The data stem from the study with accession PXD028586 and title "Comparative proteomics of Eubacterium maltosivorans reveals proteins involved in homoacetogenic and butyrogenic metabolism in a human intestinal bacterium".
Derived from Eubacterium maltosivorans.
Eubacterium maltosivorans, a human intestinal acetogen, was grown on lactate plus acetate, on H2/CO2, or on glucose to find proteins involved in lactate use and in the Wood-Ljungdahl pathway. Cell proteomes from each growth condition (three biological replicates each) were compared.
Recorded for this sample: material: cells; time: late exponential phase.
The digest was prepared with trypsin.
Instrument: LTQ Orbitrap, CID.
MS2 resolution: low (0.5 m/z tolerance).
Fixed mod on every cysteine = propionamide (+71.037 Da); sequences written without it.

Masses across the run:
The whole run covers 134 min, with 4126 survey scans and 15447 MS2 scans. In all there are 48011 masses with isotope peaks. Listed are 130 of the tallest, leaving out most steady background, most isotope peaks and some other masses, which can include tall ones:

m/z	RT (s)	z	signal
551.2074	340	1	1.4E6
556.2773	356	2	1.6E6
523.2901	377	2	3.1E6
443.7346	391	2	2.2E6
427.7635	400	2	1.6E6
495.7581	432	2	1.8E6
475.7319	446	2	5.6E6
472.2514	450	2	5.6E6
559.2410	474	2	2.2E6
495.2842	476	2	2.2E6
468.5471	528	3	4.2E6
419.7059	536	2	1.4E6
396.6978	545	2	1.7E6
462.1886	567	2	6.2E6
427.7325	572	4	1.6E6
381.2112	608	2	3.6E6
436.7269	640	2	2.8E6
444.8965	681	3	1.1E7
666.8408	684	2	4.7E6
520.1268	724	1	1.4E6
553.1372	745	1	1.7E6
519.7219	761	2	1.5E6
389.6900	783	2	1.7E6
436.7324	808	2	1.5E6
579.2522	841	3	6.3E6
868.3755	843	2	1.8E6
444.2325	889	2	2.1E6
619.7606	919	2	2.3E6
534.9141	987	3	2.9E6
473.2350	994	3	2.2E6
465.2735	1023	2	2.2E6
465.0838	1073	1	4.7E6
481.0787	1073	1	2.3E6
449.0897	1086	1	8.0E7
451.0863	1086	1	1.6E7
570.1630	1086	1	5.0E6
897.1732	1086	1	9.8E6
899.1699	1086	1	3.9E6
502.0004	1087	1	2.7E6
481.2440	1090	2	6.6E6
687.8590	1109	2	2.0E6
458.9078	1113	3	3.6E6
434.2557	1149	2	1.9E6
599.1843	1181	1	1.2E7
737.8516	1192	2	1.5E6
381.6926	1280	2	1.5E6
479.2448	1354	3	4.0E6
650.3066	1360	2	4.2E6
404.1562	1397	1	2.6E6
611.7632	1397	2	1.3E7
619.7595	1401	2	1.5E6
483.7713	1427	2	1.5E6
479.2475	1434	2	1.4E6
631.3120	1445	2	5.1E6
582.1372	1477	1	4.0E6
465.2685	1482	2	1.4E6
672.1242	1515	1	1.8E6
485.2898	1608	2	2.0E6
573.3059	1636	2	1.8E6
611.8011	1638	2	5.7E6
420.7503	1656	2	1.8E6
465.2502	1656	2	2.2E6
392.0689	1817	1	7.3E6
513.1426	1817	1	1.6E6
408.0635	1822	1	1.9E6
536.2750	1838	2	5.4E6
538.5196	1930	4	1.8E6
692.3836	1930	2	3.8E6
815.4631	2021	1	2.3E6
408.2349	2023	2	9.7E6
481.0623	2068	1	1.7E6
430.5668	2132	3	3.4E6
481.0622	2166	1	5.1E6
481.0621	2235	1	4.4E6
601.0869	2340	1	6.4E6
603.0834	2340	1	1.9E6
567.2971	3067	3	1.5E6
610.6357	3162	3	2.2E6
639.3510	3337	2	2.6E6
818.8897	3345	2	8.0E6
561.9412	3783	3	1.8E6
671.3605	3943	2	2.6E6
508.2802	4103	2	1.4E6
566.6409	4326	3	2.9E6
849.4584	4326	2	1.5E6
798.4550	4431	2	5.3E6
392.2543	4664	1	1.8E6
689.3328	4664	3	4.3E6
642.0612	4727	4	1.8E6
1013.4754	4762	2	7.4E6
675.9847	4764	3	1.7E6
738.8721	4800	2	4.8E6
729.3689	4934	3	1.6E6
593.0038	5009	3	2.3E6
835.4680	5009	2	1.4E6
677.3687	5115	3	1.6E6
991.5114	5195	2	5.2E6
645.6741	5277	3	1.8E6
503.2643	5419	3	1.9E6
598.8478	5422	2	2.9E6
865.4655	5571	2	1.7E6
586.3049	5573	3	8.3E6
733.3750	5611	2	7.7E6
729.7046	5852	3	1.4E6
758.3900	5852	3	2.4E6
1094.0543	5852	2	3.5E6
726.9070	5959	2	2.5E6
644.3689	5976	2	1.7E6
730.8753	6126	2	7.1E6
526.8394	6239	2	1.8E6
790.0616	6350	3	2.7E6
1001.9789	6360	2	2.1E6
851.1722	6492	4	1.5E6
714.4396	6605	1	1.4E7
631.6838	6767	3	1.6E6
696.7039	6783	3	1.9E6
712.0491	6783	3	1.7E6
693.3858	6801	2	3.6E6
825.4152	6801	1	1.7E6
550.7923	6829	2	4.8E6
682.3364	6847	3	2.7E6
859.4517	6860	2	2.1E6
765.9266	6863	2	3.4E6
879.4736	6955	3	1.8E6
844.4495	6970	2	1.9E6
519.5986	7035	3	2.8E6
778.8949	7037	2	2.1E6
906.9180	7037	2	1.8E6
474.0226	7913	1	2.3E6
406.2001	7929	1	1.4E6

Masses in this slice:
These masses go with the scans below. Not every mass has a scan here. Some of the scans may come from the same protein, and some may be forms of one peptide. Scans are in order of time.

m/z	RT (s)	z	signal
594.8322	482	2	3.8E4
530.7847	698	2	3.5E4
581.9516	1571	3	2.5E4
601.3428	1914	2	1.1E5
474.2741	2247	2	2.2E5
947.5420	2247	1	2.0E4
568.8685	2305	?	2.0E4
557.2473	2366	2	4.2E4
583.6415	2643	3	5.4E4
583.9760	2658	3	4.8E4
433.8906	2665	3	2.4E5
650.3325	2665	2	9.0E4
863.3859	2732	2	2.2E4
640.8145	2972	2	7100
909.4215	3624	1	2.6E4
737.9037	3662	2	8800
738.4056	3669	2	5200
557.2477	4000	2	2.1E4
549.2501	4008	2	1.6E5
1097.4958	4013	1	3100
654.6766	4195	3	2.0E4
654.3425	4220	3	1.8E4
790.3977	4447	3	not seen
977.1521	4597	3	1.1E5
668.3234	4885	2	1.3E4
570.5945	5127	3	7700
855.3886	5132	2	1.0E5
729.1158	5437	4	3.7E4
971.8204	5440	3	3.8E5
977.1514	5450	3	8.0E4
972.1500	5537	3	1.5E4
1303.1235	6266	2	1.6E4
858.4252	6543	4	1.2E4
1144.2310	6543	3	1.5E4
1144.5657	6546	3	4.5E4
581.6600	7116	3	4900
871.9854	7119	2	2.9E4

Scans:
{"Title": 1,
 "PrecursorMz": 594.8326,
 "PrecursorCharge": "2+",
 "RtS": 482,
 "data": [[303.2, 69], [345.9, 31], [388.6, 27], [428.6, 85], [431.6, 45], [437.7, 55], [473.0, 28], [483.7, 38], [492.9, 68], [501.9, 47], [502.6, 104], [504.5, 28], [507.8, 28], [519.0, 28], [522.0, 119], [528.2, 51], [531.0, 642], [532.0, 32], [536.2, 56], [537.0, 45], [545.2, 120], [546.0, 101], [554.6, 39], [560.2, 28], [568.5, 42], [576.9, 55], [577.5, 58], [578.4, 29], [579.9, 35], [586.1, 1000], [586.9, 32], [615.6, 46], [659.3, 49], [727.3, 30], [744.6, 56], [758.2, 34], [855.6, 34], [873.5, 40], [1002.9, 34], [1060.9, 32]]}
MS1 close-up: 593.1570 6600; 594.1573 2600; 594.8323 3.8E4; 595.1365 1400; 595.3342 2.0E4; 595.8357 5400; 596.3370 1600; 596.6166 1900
Assignments: 303.2 -> y2; 428.6 -> y7-H2O²⁺; 431.6 -> y3; 501.9 -> y8²⁺; 502.6 -> y4; 522.0 -> b9²⁺; 545.2 -> y9²⁺; 586.1 -> prec-H2O²⁺; 615.6 -> y5; 744.6 -> y6; 855.6 -> y7-H2O; 873.5 -> y7; 1002.9 -> y8
Best hit: VSEEELAKRK - 99%

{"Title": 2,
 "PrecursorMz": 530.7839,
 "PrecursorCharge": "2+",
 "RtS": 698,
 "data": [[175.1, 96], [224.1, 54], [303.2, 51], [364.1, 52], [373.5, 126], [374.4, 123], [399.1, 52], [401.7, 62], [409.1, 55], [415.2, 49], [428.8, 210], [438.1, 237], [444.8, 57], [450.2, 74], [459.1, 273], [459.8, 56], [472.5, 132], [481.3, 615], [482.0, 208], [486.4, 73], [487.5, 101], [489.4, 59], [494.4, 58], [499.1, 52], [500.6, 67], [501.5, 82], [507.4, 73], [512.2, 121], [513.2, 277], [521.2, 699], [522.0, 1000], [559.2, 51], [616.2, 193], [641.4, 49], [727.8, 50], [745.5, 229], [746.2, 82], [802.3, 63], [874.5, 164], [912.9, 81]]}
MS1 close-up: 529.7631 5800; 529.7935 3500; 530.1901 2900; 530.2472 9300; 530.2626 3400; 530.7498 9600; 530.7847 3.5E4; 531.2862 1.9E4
Relative to scan 1, this peptide measures about 128.10 Da lighter. Moved by the same mass: scan 1's y2 to 175.1 (y1 here), y3 to 303.2 (y2 here), y5 to 487.5 (y4 here), y6 to 616.2 (y5 here), y7 to 745.5 (y6 here).
Assignments: 175.1 -> y1; 303.2 -> y2; 373.5 -> y6²⁺; 428.8 -> y7-H2O²⁺; 438.1 -> y7²⁺; 472.5 -> y8-H2O²⁺; 481.3 -> y8²⁺; 487.5 -> y4; 522.0 -> prec-H2O²⁺; 616.2 -> y5; 745.5 -> y6; 874.5 -> y7
Best hit: VSEEELAKR - 99%

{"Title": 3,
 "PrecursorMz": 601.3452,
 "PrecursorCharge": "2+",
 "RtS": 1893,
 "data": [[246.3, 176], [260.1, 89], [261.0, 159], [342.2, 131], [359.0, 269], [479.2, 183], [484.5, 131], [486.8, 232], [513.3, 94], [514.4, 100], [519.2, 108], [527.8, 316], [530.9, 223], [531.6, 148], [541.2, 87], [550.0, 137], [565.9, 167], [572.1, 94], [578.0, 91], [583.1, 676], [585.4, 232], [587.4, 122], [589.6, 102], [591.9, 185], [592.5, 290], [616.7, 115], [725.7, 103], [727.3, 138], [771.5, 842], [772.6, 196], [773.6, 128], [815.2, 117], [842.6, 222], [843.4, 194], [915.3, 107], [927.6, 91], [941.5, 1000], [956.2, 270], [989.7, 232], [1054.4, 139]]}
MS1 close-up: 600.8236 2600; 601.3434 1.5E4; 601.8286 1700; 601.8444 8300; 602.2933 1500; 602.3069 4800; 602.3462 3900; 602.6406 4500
Assignments: 261.0 -> y2; 527.8 -> b11²⁺; 592.5 -> prec-H2O²⁺; 727.3 -> y7-NH3; 815.2 -> y8; 941.5 -> b10; 989.7 -> y10; 1054.4 -> b11
Best hit: LVSSANKGAILE - 90%

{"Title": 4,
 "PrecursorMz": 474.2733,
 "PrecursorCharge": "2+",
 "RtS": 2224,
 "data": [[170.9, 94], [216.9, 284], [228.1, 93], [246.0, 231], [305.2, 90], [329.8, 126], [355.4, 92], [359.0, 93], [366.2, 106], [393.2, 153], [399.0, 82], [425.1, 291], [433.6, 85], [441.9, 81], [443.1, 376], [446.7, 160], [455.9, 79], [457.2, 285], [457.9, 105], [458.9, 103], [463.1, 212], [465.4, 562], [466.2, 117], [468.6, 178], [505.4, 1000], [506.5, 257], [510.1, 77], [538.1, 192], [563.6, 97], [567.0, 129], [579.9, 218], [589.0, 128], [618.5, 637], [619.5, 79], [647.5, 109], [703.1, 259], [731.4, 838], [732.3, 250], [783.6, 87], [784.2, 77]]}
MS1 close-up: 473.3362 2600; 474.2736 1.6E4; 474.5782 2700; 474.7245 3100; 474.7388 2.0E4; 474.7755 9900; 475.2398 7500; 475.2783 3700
Assignments: 216.9 -> b2; 305.2 -> y3; 366.2 -> y7²⁺; 425.1 -> b4-H2O; 443.1 -> b4; 465.4 -> prec-H2O²⁺; 505.4 -> y5; 506.5 -> y5 13C; 618.5 -> y6; 619.5 -> y6 13C; 731.4 -> y7; 732.3 -> y7 13C; 784.2 -> b8-NH3
Best hit: TDLITVTGK - 98%

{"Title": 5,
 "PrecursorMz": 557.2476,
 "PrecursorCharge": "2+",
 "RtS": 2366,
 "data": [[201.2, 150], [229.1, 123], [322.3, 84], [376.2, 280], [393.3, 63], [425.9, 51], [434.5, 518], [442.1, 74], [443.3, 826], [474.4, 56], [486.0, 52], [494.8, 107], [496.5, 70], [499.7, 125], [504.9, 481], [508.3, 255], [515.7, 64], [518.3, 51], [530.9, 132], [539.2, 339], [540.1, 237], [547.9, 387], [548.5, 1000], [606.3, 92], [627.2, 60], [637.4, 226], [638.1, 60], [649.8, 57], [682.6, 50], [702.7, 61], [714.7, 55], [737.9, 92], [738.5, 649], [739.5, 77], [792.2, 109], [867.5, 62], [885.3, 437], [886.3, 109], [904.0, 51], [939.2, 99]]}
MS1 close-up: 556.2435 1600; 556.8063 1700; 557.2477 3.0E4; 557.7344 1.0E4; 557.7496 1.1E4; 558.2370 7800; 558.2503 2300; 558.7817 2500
Assignments: 201.2 -> a2; 229.1 -> b2; 322.3 -> y2; 376.2 -> b3; 393.3 -> y3; 443.3 -> y7²⁺; 499.7 -> y8²⁺; 508.3 -> y4; 548.5 -> prec-H2O²⁺; 606.3 -> b5; 637.4 -> y5; 738.5 -> y6; 739.5 -> y6 13C; 792.2 -> b7; 867.5 -> y7-H2O; 885.3 -> y7; 886.3 -> y7 13C; 939.2 -> b8
Best hit: DIM[+15.9949]TEDAFR - 99%

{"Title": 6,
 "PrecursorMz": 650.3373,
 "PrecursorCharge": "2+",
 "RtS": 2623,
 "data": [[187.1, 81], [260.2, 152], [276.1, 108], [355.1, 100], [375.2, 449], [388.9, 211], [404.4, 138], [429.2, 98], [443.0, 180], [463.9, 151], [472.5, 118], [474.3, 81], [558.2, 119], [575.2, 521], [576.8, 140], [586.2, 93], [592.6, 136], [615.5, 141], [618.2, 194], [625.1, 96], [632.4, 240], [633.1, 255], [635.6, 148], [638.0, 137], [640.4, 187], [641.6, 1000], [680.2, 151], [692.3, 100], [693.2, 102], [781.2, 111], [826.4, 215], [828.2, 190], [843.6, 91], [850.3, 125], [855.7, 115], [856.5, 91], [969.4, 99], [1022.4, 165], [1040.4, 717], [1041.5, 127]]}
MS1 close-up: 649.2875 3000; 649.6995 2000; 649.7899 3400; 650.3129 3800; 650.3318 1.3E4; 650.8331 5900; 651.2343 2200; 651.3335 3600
Assignments: 187.1 -> b2; 260.2 -> y2; 355.1 -> b3-H2O; 375.2 -> y3; 474.3 -> b4; 641.6 -> prec-H2O²⁺; 826.4 -> y7; 1022.4 -> b9-H2O; 1040.4 -> b9; 1041.5 -> b9 13C
Best hit: EGWTPKEPDIK - 99%

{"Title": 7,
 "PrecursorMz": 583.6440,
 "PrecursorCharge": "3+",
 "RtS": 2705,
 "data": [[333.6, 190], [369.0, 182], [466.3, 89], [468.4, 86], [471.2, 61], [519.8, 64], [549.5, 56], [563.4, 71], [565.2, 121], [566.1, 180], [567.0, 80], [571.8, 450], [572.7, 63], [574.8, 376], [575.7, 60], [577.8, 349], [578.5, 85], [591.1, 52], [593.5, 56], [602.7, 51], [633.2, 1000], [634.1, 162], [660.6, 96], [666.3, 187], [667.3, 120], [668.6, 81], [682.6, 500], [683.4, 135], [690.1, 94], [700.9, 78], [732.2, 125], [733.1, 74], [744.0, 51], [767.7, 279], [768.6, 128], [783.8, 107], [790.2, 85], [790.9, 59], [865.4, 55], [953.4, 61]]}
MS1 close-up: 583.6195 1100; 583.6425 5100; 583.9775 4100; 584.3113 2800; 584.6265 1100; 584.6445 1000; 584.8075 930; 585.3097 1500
Assignments: 333.6 -> y6²⁺; 468.4 -> b5-NH3; 519.8 -> y9²⁺; 577.8 -> prec-H2O³⁺; 633.2 -> y11²⁺; 666.3 -> y6; 682.6 -> y12²⁺; 732.2 -> y13²⁺; 767.7 -> y14²⁺
Best hit: QSAVVPEMLKHEGPAR - 90%

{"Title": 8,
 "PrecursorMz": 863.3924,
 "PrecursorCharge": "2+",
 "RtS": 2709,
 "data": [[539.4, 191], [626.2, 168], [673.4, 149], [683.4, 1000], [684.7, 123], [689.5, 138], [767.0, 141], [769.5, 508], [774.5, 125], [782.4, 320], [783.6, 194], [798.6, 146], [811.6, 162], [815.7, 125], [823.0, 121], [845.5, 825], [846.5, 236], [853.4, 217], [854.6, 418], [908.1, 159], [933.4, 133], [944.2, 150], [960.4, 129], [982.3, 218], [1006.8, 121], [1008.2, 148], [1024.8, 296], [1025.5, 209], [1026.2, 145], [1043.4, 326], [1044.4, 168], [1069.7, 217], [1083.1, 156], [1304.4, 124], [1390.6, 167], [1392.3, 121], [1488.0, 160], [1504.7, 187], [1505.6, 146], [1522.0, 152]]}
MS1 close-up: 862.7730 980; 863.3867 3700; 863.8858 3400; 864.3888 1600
Assignments: 539.4 -> y5; 626.2 -> y6; 683.4 -> y7; 769.5 -> y15²⁺; 782.4 -> y8; 853.4 -> y9; 854.6 -> prec-H2O²⁺; 944.2 -> b9; 982.3 -> y10; 1025.5 -> b10-H2O; 1043.4 -> b10; 1044.4 -> b10 13C; 1069.7 -> y11; 1390.6 -> y14; 1504.7 -> b15-H2O; 1505.6 -> b15-H2O 13C
Best hit: TSFSSM[+15.9949]SEAVGSYTAGK - 99%

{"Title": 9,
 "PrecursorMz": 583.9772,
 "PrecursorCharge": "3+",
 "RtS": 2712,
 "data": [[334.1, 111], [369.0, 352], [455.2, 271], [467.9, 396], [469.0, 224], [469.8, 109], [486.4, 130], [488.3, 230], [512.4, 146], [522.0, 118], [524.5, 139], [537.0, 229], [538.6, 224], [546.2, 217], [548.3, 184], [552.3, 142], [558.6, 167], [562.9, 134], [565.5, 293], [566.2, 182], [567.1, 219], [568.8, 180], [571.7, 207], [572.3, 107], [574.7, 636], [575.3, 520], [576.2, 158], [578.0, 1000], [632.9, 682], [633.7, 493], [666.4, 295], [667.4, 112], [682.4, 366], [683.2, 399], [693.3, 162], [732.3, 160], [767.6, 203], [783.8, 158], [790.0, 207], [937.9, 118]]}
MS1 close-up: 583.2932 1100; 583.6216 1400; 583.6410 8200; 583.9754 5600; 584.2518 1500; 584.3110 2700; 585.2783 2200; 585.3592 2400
Assignments: 578.0 -> prec-H2O³⁺; 632.9 -> y11²⁺; 666.4 -> y6 or b12-H2O²⁺; 682.4 -> y12²⁺; 693.3 -> b7-H2O; 732.3 -> y13²⁺; 767.6 -> y14²⁺
Best hit: QSAVVPEMLKHEGPAR selected as M+1 - 85%

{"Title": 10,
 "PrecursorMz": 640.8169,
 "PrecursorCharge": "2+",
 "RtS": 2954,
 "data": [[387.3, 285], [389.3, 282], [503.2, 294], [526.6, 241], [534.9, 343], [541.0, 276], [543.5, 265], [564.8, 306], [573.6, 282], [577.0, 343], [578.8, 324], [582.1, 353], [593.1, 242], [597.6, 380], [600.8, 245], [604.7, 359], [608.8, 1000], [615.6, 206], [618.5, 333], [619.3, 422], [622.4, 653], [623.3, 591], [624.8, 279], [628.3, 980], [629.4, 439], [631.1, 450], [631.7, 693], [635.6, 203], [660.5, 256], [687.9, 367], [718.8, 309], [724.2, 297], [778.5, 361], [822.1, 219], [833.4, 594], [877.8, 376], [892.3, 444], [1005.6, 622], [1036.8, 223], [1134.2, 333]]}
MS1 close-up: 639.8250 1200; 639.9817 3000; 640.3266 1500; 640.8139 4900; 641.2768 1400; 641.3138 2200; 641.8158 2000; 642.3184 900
Assignments: 387.3 -> b4-NH3; 389.3 -> y3; 503.2 -> b5; 577.0 -> y9²⁺; 778.5 -> y6; 877.8 -> y7; 892.3 -> b8; 1005.6 -> y8
Best hit: AGM[+15.9949]QVM[+15.9949]ELLEK - 99%

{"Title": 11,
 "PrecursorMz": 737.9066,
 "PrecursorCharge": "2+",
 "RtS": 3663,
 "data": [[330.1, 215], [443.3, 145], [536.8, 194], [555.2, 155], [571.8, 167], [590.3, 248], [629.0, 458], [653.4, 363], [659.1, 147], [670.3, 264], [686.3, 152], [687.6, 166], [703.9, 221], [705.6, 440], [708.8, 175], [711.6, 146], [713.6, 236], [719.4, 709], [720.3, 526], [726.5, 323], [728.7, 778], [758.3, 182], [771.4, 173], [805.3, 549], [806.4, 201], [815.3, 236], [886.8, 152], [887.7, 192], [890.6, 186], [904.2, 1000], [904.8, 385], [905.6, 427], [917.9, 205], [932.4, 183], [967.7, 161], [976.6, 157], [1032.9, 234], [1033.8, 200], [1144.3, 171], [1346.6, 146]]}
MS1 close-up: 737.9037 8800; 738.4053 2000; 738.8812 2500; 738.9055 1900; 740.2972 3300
Assignments: 330.1 -> b3; 443.3 -> b4; 653.4 -> b6-NH3; 670.3 -> b6; 728.7 -> prec-H2O²⁺; 805.3 -> y7; 806.4 -> y7 13C; 904.2 -> y8; 1144.3 -> b10
Best hit: SIELKVSEEELAK - 99%

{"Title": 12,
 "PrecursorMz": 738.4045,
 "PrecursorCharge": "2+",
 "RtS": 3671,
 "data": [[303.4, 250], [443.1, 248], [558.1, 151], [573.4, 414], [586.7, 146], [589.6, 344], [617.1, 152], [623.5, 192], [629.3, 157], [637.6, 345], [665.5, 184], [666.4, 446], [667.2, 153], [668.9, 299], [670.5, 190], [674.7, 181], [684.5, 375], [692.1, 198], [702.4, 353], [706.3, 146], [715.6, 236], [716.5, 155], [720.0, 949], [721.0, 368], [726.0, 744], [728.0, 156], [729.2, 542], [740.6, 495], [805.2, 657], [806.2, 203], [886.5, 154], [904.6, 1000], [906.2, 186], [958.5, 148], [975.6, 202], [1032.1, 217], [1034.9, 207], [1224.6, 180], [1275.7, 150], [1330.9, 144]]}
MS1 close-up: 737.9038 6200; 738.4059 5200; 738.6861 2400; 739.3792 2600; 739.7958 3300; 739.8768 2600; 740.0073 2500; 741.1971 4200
Assignments: 573.4 -> y10²⁺; 589.6 -> y5; 670.5 -> b6; 729.2 -> prec-H2O²⁺; 805.2 -> y7; 806.2 -> y7 13C; 886.5 -> b8 or y8-H2O; 904.6 -> y8
Best hit: SIELKVSEEELAK selected as M+1 - 99%

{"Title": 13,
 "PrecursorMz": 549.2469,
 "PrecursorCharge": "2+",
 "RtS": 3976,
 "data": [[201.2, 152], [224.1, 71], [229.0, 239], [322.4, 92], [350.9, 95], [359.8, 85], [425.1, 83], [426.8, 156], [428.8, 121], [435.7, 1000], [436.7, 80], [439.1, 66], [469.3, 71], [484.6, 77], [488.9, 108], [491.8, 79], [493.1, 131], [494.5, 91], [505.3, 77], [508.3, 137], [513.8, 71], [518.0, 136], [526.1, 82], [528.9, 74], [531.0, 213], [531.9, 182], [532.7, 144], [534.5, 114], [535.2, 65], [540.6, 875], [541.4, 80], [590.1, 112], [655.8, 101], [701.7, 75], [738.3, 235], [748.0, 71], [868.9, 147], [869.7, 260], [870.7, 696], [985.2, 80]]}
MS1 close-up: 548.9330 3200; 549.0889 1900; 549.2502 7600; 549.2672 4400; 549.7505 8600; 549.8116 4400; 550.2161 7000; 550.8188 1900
Relative to scan 5, this peptide measures about 16.00 Da lighter. The peaks in common include scan 5's b2, y2, y4 and y6. Moved by the same mass, divided by the ion's charge: that scan's b5 to 590.1, y7²⁺ to 435.7, y8²⁺ to 491.8.
Assignments: 201.2 -> a2; 229.0 -> b2; 322.4 -> y2; 435.7 -> y7²⁺; 491.8 -> y8²⁺; 508.3 -> y4; 540.6 -> prec-H2O²⁺; 590.1 -> b5; 738.3 -> y6
Best hit: DIMTEDAFR - 95%

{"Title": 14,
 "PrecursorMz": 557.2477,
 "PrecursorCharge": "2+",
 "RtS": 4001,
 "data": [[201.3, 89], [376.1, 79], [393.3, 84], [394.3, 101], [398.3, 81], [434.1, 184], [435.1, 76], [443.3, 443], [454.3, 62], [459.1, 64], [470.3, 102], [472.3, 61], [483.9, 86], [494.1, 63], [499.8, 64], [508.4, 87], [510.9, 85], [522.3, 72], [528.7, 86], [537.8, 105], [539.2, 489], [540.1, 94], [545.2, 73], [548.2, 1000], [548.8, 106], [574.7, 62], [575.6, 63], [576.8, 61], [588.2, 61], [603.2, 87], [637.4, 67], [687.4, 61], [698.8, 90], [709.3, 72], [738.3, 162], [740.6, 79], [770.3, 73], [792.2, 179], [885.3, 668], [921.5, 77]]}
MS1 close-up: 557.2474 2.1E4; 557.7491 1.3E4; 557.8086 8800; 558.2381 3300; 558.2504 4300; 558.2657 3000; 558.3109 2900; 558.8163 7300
The same precursor as scan 5, but 27 min later. The peaks in common include scan 5's b3, b7, y3, y6, y7, y7²⁺ and y8²⁺.
Assignments: 376.1 -> b3; 393.3 -> y3; 434.1 -> y7-H2O²⁺; 443.3 -> y7²⁺; 459.1 -> b4-H2O; 499.8 -> y8²⁺; 548.2 -> prec-H2O²⁺; 588.2 -> b5-H2O; 738.3 -> y6; 792.2 -> b7; 885.3 -> y7
Best hit: DIM[+15.9949]TEDAFR - 99%

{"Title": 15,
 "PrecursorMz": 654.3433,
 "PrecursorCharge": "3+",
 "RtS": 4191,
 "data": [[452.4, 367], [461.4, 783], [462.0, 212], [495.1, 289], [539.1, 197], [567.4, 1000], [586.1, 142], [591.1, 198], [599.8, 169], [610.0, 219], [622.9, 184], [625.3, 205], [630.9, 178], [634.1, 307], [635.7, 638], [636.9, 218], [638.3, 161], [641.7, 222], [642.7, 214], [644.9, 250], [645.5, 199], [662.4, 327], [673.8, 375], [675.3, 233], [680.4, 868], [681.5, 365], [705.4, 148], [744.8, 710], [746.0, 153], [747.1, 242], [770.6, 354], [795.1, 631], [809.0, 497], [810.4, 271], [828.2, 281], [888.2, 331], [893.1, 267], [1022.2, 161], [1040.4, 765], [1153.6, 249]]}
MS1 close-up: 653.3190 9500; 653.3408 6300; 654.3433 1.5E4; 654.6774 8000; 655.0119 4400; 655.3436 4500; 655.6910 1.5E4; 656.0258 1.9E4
Assignments: 461.4 -> y8²⁺; 567.4 -> y10²⁺; 622.9 -> y11-H2O²⁺; 641.7 -> b11²⁺; 680.4 -> y6; 681.5 -> y6 13C; 744.8 -> y13²⁺; 795.1 -> y14²⁺; 810.4 -> b7-H2O; 828.2 -> b7; 888.2 -> y15²⁺; 1040.4 -> b9; 1153.6 -> b10
Best hit: EGWTPKEPDIKTGYLAR - 90%

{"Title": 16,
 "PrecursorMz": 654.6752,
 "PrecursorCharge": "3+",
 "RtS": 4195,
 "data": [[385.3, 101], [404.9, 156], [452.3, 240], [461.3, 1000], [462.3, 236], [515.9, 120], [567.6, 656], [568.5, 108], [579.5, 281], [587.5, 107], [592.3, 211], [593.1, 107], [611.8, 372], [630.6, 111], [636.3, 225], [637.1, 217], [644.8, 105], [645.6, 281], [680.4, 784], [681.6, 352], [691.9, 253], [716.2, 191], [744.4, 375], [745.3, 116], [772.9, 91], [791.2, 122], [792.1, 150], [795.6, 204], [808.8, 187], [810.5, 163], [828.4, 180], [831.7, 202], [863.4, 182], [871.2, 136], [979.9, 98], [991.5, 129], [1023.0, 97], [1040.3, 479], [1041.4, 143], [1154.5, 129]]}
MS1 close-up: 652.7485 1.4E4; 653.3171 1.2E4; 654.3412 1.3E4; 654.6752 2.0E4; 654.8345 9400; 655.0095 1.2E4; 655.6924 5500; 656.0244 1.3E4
Assignments: 404.9 -> y7²⁺; 461.3 -> y8²⁺; 567.6 -> y10²⁺; 579.5 -> y5; 611.8 -> y16³⁺; 680.4 -> y6; 681.6 -> y6 13C; 691.9 -> b12²⁺; 744.4 -> y13²⁺; 810.5 -> b7-H2O; 828.4 -> b7; 1040.3 -> b9; 1041.4 -> b9 13C
Best hit: EGWTPKEPDIKTGYLAR selected as M+1 - 90%

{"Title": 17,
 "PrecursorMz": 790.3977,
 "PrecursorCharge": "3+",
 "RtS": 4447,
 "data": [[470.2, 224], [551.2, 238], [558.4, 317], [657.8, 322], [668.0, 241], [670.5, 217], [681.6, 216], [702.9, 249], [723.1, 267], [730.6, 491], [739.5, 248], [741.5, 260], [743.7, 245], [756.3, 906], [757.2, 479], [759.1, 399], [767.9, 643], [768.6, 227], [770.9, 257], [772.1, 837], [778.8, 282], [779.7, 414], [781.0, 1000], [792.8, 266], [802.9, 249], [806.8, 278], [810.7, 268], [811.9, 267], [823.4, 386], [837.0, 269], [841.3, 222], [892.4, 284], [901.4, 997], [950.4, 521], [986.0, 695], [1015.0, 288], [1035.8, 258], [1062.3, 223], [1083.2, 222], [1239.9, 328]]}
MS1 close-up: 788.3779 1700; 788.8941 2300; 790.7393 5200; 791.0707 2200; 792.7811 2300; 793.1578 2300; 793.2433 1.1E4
Assignments: nothing assigned
Best hit: no confident match

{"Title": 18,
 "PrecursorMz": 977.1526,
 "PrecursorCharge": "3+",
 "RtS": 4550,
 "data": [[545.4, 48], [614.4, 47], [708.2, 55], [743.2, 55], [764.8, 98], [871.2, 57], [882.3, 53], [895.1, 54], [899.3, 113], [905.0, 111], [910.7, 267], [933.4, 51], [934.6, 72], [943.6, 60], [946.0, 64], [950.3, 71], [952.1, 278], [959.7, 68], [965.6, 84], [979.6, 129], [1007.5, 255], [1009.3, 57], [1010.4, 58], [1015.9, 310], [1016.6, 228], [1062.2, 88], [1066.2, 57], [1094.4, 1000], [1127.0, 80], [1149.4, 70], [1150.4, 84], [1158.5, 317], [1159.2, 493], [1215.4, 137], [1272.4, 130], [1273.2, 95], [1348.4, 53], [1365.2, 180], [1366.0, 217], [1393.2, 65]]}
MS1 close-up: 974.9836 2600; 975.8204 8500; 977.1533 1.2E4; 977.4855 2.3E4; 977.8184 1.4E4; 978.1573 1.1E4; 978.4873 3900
Assignments: 545.4 -> y9²⁺; 614.4 -> b6; 743.2 -> b7; 764.8 -> y13²⁺; 895.1 -> y15²⁺; 899.3 -> b9; 910.7 -> y24³⁺; 933.4 -> y8; 952.1 -> y16²⁺; 1010.4 -> b10-NH3; 1015.9 -> y17²⁺; 1094.4 -> y19²⁺; 1158.5 -> y20²⁺; 1215.4 -> y21²⁺; 1272.4 -> y22²⁺; 1365.2 -> y24²⁺
Best hit: TVGENIEGVQNM[+15.9949]NPEVIRPVENPYSK - 90%

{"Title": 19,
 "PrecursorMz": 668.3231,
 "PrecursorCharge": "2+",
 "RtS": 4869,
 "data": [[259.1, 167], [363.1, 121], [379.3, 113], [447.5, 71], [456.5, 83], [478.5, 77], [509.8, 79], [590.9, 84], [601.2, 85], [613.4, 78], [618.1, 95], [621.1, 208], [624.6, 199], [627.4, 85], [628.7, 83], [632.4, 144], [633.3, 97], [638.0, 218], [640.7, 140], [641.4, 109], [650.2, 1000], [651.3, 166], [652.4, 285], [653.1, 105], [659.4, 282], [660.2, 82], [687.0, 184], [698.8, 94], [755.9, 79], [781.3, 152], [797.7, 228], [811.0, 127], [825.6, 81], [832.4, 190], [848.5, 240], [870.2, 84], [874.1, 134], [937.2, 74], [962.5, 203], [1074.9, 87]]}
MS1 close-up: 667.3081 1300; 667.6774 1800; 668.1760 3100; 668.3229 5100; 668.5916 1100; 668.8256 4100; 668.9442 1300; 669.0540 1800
Assignments: 379.3 -> y3; 632.4 -> y6-H2O; 650.2 -> y6; 651.3 -> y6 13C; 659.4 -> prec-H2O²⁺; 848.5 -> y8; 962.5 -> y9
Best hit: EMLNPTSAIM[+15.9949]GR - 90%

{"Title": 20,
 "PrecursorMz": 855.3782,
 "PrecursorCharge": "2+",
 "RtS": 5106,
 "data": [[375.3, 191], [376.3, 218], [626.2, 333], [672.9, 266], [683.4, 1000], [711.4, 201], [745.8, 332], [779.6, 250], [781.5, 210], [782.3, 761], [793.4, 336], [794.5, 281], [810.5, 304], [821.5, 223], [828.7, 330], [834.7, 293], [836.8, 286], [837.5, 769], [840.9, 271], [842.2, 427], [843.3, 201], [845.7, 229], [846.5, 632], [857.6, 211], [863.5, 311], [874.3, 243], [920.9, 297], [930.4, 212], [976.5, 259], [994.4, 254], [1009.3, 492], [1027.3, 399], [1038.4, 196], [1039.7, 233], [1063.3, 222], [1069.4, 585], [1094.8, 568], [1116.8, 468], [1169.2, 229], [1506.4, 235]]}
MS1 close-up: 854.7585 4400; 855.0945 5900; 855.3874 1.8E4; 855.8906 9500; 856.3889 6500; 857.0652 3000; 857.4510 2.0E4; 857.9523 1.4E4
Compared with scan 8, this peptide measures about 16.03 Da lighter. Shared peaks include that scan's y6, y7, y8 and y11. Moved by the same mass: that scan's b10 to 1027.3.
Assignments: 376.3 -> y4; 626.2 -> y6; 683.4 -> y7; 782.3 -> y8; 846.5 -> prec-H2O²⁺; 1009.3 -> b10-H2O; 1027.3 -> b10; 1069.4 -> y11; 1506.4 -> b15
Best hit: TSFSSMSEAVGSYTAGK - 90%

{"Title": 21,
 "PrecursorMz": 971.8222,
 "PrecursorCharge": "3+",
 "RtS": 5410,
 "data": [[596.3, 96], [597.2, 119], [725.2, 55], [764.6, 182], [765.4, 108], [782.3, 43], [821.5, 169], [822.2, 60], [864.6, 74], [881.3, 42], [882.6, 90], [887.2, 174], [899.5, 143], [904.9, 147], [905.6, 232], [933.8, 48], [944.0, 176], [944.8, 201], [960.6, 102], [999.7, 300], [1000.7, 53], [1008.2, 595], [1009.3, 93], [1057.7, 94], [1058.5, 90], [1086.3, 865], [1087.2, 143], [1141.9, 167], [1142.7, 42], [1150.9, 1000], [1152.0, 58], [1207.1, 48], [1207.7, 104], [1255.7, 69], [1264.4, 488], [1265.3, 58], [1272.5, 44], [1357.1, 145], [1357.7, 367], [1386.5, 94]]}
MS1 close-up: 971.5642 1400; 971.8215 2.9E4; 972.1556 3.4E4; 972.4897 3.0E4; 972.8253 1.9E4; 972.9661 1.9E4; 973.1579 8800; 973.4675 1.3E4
Relative to scan 18, this peptide measures about 15.99 Da lighter. Shared peaks include scan 18's b9 and y13²⁺. Shifted by that mass, divided by the ion's charge: that scan's y15²⁺ to 887.2, y16²⁺ to 944.0, y17²⁺ to 1008.2, y19²⁺ to 1086.3, y20²⁺ to 1150.9.
Assignments: 596.3 -> b6-H2O; 764.6 -> y13²⁺; 782.3 -> b8-H2O; 821.5 -> y14²⁺; 881.3 -> b9-H2O; 882.6 -> b9-NH3; 887.2 -> y15²⁺; 899.5 -> b9; 905.6 -> y24³⁺; 944.0 -> y16²⁺; 1008.2 -> y17²⁺; 1057.7 -> y18²⁺; 1086.3 -> y19²⁺; 1141.9 -> y20-H2O²⁺ or b11; 1150.9 -> y20²⁺; 1207.1 -> y21²⁺; 1264.4 -> y22²⁺; 1272.5 -> b12; 1357.1 -> y24²⁺; 1386.5 -> b13
Best hit: TVGENIEGVQNMNPEVIRPVENPYSK - 90%

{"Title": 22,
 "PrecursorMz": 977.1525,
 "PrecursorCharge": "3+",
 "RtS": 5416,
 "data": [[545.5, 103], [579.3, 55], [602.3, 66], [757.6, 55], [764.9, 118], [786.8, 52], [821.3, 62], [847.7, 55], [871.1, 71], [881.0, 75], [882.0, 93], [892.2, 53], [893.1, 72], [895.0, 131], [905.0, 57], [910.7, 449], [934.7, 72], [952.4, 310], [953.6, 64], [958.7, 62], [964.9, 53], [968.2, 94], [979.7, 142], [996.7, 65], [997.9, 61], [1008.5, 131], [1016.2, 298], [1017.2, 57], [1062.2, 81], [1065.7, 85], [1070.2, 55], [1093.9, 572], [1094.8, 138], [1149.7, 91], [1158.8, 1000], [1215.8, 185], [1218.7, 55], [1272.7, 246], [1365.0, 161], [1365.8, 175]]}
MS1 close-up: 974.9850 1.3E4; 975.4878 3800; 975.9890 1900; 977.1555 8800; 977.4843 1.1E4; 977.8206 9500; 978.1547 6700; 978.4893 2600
The same precursor as scan 18, but 14 min later. Shared peaks include scan 18's y13²⁺, y15²⁺, y16²⁺, y17²⁺, y19²⁺, y20²⁺, y24²⁺ and y24³⁺.
Assignments: 545.5 -> y9²⁺; 764.9 -> y13²⁺; 821.3 -> y14²⁺; 895.0 -> y15²⁺; 910.7 -> y24³⁺; 952.4 -> y16²⁺; 1016.2 -> y17²⁺; 1065.7 -> y18²⁺; 1093.9 -> y19²⁺; 1149.7 -> y20-H2O²⁺; 1158.8 -> y20²⁺; 1218.7 -> b22²⁺; 1365.0 -> y24²⁺
Best hit: TVGENIEGVQNM[+15.9949]NPEVIRPVENPYSK - 90%

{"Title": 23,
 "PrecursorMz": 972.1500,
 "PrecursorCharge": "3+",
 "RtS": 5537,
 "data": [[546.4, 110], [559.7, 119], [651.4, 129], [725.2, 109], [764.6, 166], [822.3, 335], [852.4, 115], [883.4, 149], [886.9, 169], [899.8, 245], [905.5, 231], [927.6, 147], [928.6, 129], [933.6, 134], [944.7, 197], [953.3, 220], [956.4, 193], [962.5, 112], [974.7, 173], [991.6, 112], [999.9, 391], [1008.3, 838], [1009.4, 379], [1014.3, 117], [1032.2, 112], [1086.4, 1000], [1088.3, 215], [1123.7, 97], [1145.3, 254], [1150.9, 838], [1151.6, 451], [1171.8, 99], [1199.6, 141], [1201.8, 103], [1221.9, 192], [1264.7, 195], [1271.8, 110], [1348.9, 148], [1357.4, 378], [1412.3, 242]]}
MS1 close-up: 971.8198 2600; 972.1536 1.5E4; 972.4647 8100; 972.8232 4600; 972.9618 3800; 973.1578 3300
Against scan 21, this peptide measures about 0.98 Da heavier. Recurring here: scan 21's y13²⁺, y15²⁺, y17²⁺, y19²⁺, y20²⁺, y22²⁺ and y24²⁺.
Assignments: 651.4 -> y11²⁺; 764.6 -> y13²⁺; 886.9 -> y15²⁺; 933.6 -> y8; 944.7 -> y16²⁺; 991.6 -> b18²⁺; 1008.3 -> y17²⁺; 1086.4 -> y19²⁺; 1145.3 -> b21-H2O²⁺; 1150.9 -> y20²⁺; 1264.7 -> y22²⁺; 1357.4 -> y24²⁺
Best hit: TVGENIEGVQN[+0.9840]MNPEVIRPVENPYSK - 55%; TVGENIEGVQNMN[+0.9840]PEVIRPVENPYSK - 20%; TVGENIEGVQ[+0.9840]NMNPEVIRPVENPYSK - 10%
The fragments leave the site open.

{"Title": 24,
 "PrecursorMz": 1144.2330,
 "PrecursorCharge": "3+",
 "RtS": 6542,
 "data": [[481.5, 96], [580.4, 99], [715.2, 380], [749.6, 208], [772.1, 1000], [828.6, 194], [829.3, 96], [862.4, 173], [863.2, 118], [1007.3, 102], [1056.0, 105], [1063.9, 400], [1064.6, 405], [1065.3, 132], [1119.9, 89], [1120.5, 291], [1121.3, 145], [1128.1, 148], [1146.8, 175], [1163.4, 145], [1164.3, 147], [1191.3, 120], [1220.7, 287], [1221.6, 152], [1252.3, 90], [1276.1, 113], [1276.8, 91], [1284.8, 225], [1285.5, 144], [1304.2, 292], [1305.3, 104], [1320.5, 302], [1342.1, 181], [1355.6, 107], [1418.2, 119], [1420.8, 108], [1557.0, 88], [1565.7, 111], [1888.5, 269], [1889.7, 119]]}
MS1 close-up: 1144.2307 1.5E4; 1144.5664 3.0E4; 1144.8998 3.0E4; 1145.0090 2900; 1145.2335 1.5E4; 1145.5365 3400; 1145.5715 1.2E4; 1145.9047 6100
Assignments: 481.5 -> y8²⁺; 580.4 -> y10²⁺; 715.2 -> y13²⁺; 772.1 -> y14²⁺; 828.6 -> y15²⁺; 862.4 -> y7; 1007.3 -> y18²⁺; 1063.9 -> y19²⁺; 1120.5 -> y20²⁺; 1163.4 -> a11; 1191.3 -> b11; 1220.7 -> y22²⁺; 1285.5 -> b24²⁺; 1304.2 -> b12; 1305.3 -> b12 13C; 1320.5 -> y24²⁺; 1342.1 -> b25²⁺; 1355.6 -> y25²⁺; 1557.0 -> b28-H2O²⁺ or b28-NH3²⁺; 1565.7 -> b28²⁺; 1888.5 -> b17; 1889.7 -> b17 13C
Best hit: VFESEEAAQEAINNDQINPGDVVVIRYEGPK - 99%

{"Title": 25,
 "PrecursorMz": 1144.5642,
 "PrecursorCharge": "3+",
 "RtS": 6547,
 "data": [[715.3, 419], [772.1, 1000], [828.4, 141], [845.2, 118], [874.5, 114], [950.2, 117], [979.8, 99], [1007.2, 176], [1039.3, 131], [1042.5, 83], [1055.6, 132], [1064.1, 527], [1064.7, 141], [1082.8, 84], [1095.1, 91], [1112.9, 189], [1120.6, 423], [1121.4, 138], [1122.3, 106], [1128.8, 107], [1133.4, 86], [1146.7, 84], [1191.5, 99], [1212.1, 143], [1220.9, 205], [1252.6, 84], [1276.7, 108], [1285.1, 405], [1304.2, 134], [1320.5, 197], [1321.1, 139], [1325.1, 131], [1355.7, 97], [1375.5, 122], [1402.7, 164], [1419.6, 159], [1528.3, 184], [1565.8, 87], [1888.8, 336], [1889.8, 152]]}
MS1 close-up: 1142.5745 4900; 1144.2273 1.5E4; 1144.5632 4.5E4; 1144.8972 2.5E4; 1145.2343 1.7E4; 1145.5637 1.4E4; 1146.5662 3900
Assignments: 715.3 -> y13²⁺; 772.1 -> y14²⁺; 828.4 -> y15²⁺; 950.2 -> y17²⁺; 1007.2 -> y18²⁺; 1042.5 -> y9-H2O; 1064.1 -> y19²⁺; 1120.6 -> y20²⁺; 1191.5 -> b11; 1220.9 -> y22²⁺; 1285.1 -> b24²⁺ or y23²⁺; 1320.5 -> y24²⁺; 1355.7 -> y25²⁺; 1419.6 -> b26²⁺; 1528.3 -> y28²⁺; 1565.8 -> b28²⁺; 1888.8 -> b17; 1889.8 -> b17 13C
Best hit: VFESEEAAQEAINNDQINPGDVVVIRYEGPK selected as M+1 - 70%; VFESEEAAQEAIN[+0.9840]NDQINPGDVVVIRYEGPK - 15%; VFESEEAAQ[+0.9840]EAINNDQINPGDVVVIRYEGPK - 5%
The extra dalton could be deamidation or an isotope peak.

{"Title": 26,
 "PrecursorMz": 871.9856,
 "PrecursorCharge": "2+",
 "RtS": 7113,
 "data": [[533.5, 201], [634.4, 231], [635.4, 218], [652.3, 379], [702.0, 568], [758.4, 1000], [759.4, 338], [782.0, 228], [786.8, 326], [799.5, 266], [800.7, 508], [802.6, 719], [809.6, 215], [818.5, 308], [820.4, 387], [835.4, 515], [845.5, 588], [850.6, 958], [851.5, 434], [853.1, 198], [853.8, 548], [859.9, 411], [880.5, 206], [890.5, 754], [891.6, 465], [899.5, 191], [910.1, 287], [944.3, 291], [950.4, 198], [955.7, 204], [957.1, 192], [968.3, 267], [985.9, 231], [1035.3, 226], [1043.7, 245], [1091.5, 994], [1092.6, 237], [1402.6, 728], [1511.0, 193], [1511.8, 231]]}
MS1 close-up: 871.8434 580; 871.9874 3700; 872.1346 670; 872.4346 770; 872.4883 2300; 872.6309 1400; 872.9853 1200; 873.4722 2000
Assignments: 634.4 -> b6-H2O; 652.3 -> b6; 702.0 -> y14²⁺; 758.4 -> y8; 759.4 -> y8 13C; 799.5 -> b7; 845.5 -> y9; 880.5 -> b8-H2O; 944.3 -> y10; 1091.5 -> y11; 1092.6 -> y11 13C; 1402.6 -> y14; 1511.8 -> b15
Best hit: LNLPTIFVSGGPMLAGR - 90%

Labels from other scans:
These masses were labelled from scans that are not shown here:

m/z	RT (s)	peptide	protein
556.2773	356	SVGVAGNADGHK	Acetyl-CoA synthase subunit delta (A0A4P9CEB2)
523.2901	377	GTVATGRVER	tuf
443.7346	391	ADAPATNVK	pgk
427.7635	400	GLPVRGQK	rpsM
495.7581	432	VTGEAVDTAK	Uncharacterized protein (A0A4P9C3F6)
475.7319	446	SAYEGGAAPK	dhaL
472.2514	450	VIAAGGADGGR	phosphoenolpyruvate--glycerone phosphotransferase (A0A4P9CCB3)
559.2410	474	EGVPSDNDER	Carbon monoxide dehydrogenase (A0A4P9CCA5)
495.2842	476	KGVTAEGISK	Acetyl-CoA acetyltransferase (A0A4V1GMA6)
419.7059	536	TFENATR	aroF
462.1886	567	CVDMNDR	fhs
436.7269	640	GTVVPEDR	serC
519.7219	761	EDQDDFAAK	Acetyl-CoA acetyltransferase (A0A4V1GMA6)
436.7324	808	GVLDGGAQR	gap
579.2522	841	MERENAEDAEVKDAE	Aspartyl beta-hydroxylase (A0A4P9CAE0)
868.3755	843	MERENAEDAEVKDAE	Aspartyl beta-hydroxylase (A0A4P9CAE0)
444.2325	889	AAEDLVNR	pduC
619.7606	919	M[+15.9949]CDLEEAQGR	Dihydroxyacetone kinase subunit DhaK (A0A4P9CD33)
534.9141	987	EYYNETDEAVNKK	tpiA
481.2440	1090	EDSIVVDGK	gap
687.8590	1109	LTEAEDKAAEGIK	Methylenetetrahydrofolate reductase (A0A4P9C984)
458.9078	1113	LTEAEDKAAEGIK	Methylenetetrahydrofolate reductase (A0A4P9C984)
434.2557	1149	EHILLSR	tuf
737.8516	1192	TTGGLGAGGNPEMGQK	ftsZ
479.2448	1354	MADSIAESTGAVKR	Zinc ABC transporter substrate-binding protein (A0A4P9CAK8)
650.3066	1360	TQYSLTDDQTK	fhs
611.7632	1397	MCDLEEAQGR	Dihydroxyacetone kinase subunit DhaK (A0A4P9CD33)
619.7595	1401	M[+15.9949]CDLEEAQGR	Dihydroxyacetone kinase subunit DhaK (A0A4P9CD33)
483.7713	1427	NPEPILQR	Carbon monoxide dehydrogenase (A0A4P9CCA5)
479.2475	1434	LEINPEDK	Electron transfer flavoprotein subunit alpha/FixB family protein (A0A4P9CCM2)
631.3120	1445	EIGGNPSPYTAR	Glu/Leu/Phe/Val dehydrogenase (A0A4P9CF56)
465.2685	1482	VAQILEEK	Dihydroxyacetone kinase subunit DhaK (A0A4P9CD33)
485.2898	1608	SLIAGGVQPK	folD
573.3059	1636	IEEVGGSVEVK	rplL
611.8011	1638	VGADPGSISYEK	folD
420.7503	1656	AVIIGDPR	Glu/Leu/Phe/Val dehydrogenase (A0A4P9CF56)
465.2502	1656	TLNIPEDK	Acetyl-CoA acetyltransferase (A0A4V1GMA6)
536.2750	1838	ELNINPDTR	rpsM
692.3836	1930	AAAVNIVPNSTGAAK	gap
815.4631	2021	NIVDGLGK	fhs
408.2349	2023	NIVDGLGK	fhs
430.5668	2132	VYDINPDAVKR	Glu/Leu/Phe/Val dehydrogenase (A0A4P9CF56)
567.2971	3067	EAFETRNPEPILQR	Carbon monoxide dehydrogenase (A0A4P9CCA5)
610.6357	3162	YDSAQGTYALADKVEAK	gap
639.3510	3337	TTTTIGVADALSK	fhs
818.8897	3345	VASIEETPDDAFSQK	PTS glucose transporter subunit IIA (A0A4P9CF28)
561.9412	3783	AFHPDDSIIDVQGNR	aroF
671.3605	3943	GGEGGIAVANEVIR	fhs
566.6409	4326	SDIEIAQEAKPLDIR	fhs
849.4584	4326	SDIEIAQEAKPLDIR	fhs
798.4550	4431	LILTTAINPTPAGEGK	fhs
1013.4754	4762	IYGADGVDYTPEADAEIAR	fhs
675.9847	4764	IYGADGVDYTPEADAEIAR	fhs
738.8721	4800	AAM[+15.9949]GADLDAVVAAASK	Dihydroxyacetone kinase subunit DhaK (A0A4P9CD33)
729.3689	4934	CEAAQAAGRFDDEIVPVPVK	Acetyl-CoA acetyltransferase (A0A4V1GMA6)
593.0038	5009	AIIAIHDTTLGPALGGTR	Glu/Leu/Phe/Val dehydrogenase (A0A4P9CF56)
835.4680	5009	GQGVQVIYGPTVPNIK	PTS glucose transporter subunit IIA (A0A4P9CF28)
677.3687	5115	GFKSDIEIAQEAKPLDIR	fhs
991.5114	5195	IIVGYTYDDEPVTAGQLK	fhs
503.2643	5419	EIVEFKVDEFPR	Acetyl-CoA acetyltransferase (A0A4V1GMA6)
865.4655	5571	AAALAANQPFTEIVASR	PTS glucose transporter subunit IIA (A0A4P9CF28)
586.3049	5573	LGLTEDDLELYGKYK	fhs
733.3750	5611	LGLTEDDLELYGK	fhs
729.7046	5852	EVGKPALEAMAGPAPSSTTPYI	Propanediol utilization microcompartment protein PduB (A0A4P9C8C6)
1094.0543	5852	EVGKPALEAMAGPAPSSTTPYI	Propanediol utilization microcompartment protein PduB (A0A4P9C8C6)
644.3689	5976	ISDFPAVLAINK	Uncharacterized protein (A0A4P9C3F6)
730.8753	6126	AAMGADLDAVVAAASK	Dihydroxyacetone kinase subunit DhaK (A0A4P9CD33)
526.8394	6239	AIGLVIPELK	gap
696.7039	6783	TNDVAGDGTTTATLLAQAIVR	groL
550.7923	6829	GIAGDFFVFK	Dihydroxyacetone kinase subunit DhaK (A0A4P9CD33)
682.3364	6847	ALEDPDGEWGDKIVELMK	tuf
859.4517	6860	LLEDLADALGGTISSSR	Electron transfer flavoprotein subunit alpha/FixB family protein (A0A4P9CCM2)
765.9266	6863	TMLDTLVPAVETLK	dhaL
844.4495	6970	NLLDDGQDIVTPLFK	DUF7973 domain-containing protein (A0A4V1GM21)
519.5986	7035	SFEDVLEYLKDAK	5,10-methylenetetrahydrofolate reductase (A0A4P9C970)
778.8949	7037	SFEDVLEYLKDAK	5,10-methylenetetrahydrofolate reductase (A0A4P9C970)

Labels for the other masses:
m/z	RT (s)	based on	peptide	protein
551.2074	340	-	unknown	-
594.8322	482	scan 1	VSEEELAKRK	ilvD
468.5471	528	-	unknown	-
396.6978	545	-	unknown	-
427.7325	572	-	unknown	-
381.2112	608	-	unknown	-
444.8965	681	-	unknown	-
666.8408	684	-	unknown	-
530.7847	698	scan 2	VSEEELAKR	ilvD
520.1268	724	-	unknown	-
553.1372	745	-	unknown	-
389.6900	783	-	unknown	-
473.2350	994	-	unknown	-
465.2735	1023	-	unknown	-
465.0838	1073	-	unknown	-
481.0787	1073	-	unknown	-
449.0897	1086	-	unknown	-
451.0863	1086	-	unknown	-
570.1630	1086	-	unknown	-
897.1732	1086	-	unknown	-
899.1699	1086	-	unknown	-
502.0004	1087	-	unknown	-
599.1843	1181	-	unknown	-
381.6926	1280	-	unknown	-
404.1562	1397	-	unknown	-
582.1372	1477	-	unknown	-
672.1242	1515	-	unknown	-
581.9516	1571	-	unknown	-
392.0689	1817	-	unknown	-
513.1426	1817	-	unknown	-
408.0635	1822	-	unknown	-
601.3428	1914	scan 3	LVSSANKGAILE	ilvD
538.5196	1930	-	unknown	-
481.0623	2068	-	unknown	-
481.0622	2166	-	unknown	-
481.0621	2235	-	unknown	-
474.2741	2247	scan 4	TDLITVTGK	ilvD
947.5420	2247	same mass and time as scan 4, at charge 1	TDLITVTGK	ilvD
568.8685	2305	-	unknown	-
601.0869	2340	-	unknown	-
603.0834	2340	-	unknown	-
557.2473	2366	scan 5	DIM[+15.9949]TEDAFR	ilvD
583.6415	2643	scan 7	QSAVVPEMLKHEGPAR	ilvD
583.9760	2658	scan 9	QSAVVPEMLKHEGPAR selected as M+1	ilvD
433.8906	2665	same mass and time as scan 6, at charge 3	EGWTPKEPDIK	ilvD
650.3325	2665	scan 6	EGWTPKEPDIK	ilvD
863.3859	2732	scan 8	TSFSSM[+15.9949]SEAVGSYTAGK	ilvD
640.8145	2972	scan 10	AGM[+15.9949]QVM[+15.9949]ELLEK	ilvD
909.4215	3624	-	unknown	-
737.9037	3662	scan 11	SIELKVSEEELAK	ilvD
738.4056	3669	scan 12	SIELKVSEEELAK selected as M+1	ilvD
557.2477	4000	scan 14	DIM[+15.9949]TEDAFR	ilvD
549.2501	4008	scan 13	DIMTEDAFR	ilvD
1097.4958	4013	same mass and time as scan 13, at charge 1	DIMTEDAFR	ilvD
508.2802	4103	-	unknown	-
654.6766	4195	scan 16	EGWTPKEPDIKTGYLAR selected as M+1	ilvD
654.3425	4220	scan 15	EGWTPKEPDIKTGYLAR	ilvD
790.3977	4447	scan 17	unknown	-
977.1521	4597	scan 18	TVGENIEGVQNM[+15.9949]NPEVIRPVENPYSK	ilvD
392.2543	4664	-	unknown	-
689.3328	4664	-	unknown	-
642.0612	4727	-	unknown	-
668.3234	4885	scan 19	EMLNPTSAIM[+15.9949]GR	ilvD
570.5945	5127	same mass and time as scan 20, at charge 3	TSFSSMSEAVGSYTAGK	ilvD
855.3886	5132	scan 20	TSFSSMSEAVGSYTAGK	ilvD
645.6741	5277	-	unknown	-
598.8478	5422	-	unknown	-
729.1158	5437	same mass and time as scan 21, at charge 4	TVGENIEGVQNMNPEVIRPVENPYSK	ilvD
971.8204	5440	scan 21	TVGENIEGVQNMNPEVIRPVENPYSK	ilvD
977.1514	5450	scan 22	TVGENIEGVQNM[+15.9949]NPEVIRPVENPYSK	ilvD
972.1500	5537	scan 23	TVGENIEGVQN[+0.9840]MNPEVIRPVENPYSK (site uncertain)	ilvD
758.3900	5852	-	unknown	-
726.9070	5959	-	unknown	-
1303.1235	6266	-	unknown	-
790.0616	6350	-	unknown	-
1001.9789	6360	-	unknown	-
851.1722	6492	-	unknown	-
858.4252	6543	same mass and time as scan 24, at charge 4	VFESEEAAQEAINNDQINPGDVVVIRYEGPK	ilvD
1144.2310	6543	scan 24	VFESEEAAQEAINNDQINPGDVVVIRYEGPK	ilvD
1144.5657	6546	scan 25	VFESEEAAQEAINNDQINPGDVVVIRYEGPK selected as M+1 (uncertain)	ilvD
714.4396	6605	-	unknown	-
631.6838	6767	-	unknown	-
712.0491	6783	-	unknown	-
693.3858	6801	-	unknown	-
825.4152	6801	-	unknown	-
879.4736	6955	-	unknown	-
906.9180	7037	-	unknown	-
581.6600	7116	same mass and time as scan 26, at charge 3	LNLPTIFVSGGPMLAGR	ilvD
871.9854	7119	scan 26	LNLPTIFVSGGPMLAGR	ilvD
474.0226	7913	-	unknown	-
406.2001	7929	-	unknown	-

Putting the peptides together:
- Scans 1, 2, 3, 4, 5, 6, 7, 8, 9, 10, 11, 12, 13, 14, 15, 16, 18, 19, 20, 21, 22, 23, 24, 25 and 26: 15 peptides of Dihydroxy-acid dehydratase (ilvD, A0A4P9C8D8). These scans cover residues 133-149, 155-171, 231-241, 247-255, 335-369, 389-435, 442-453, 506-537 and 541-552 of its 552 residues.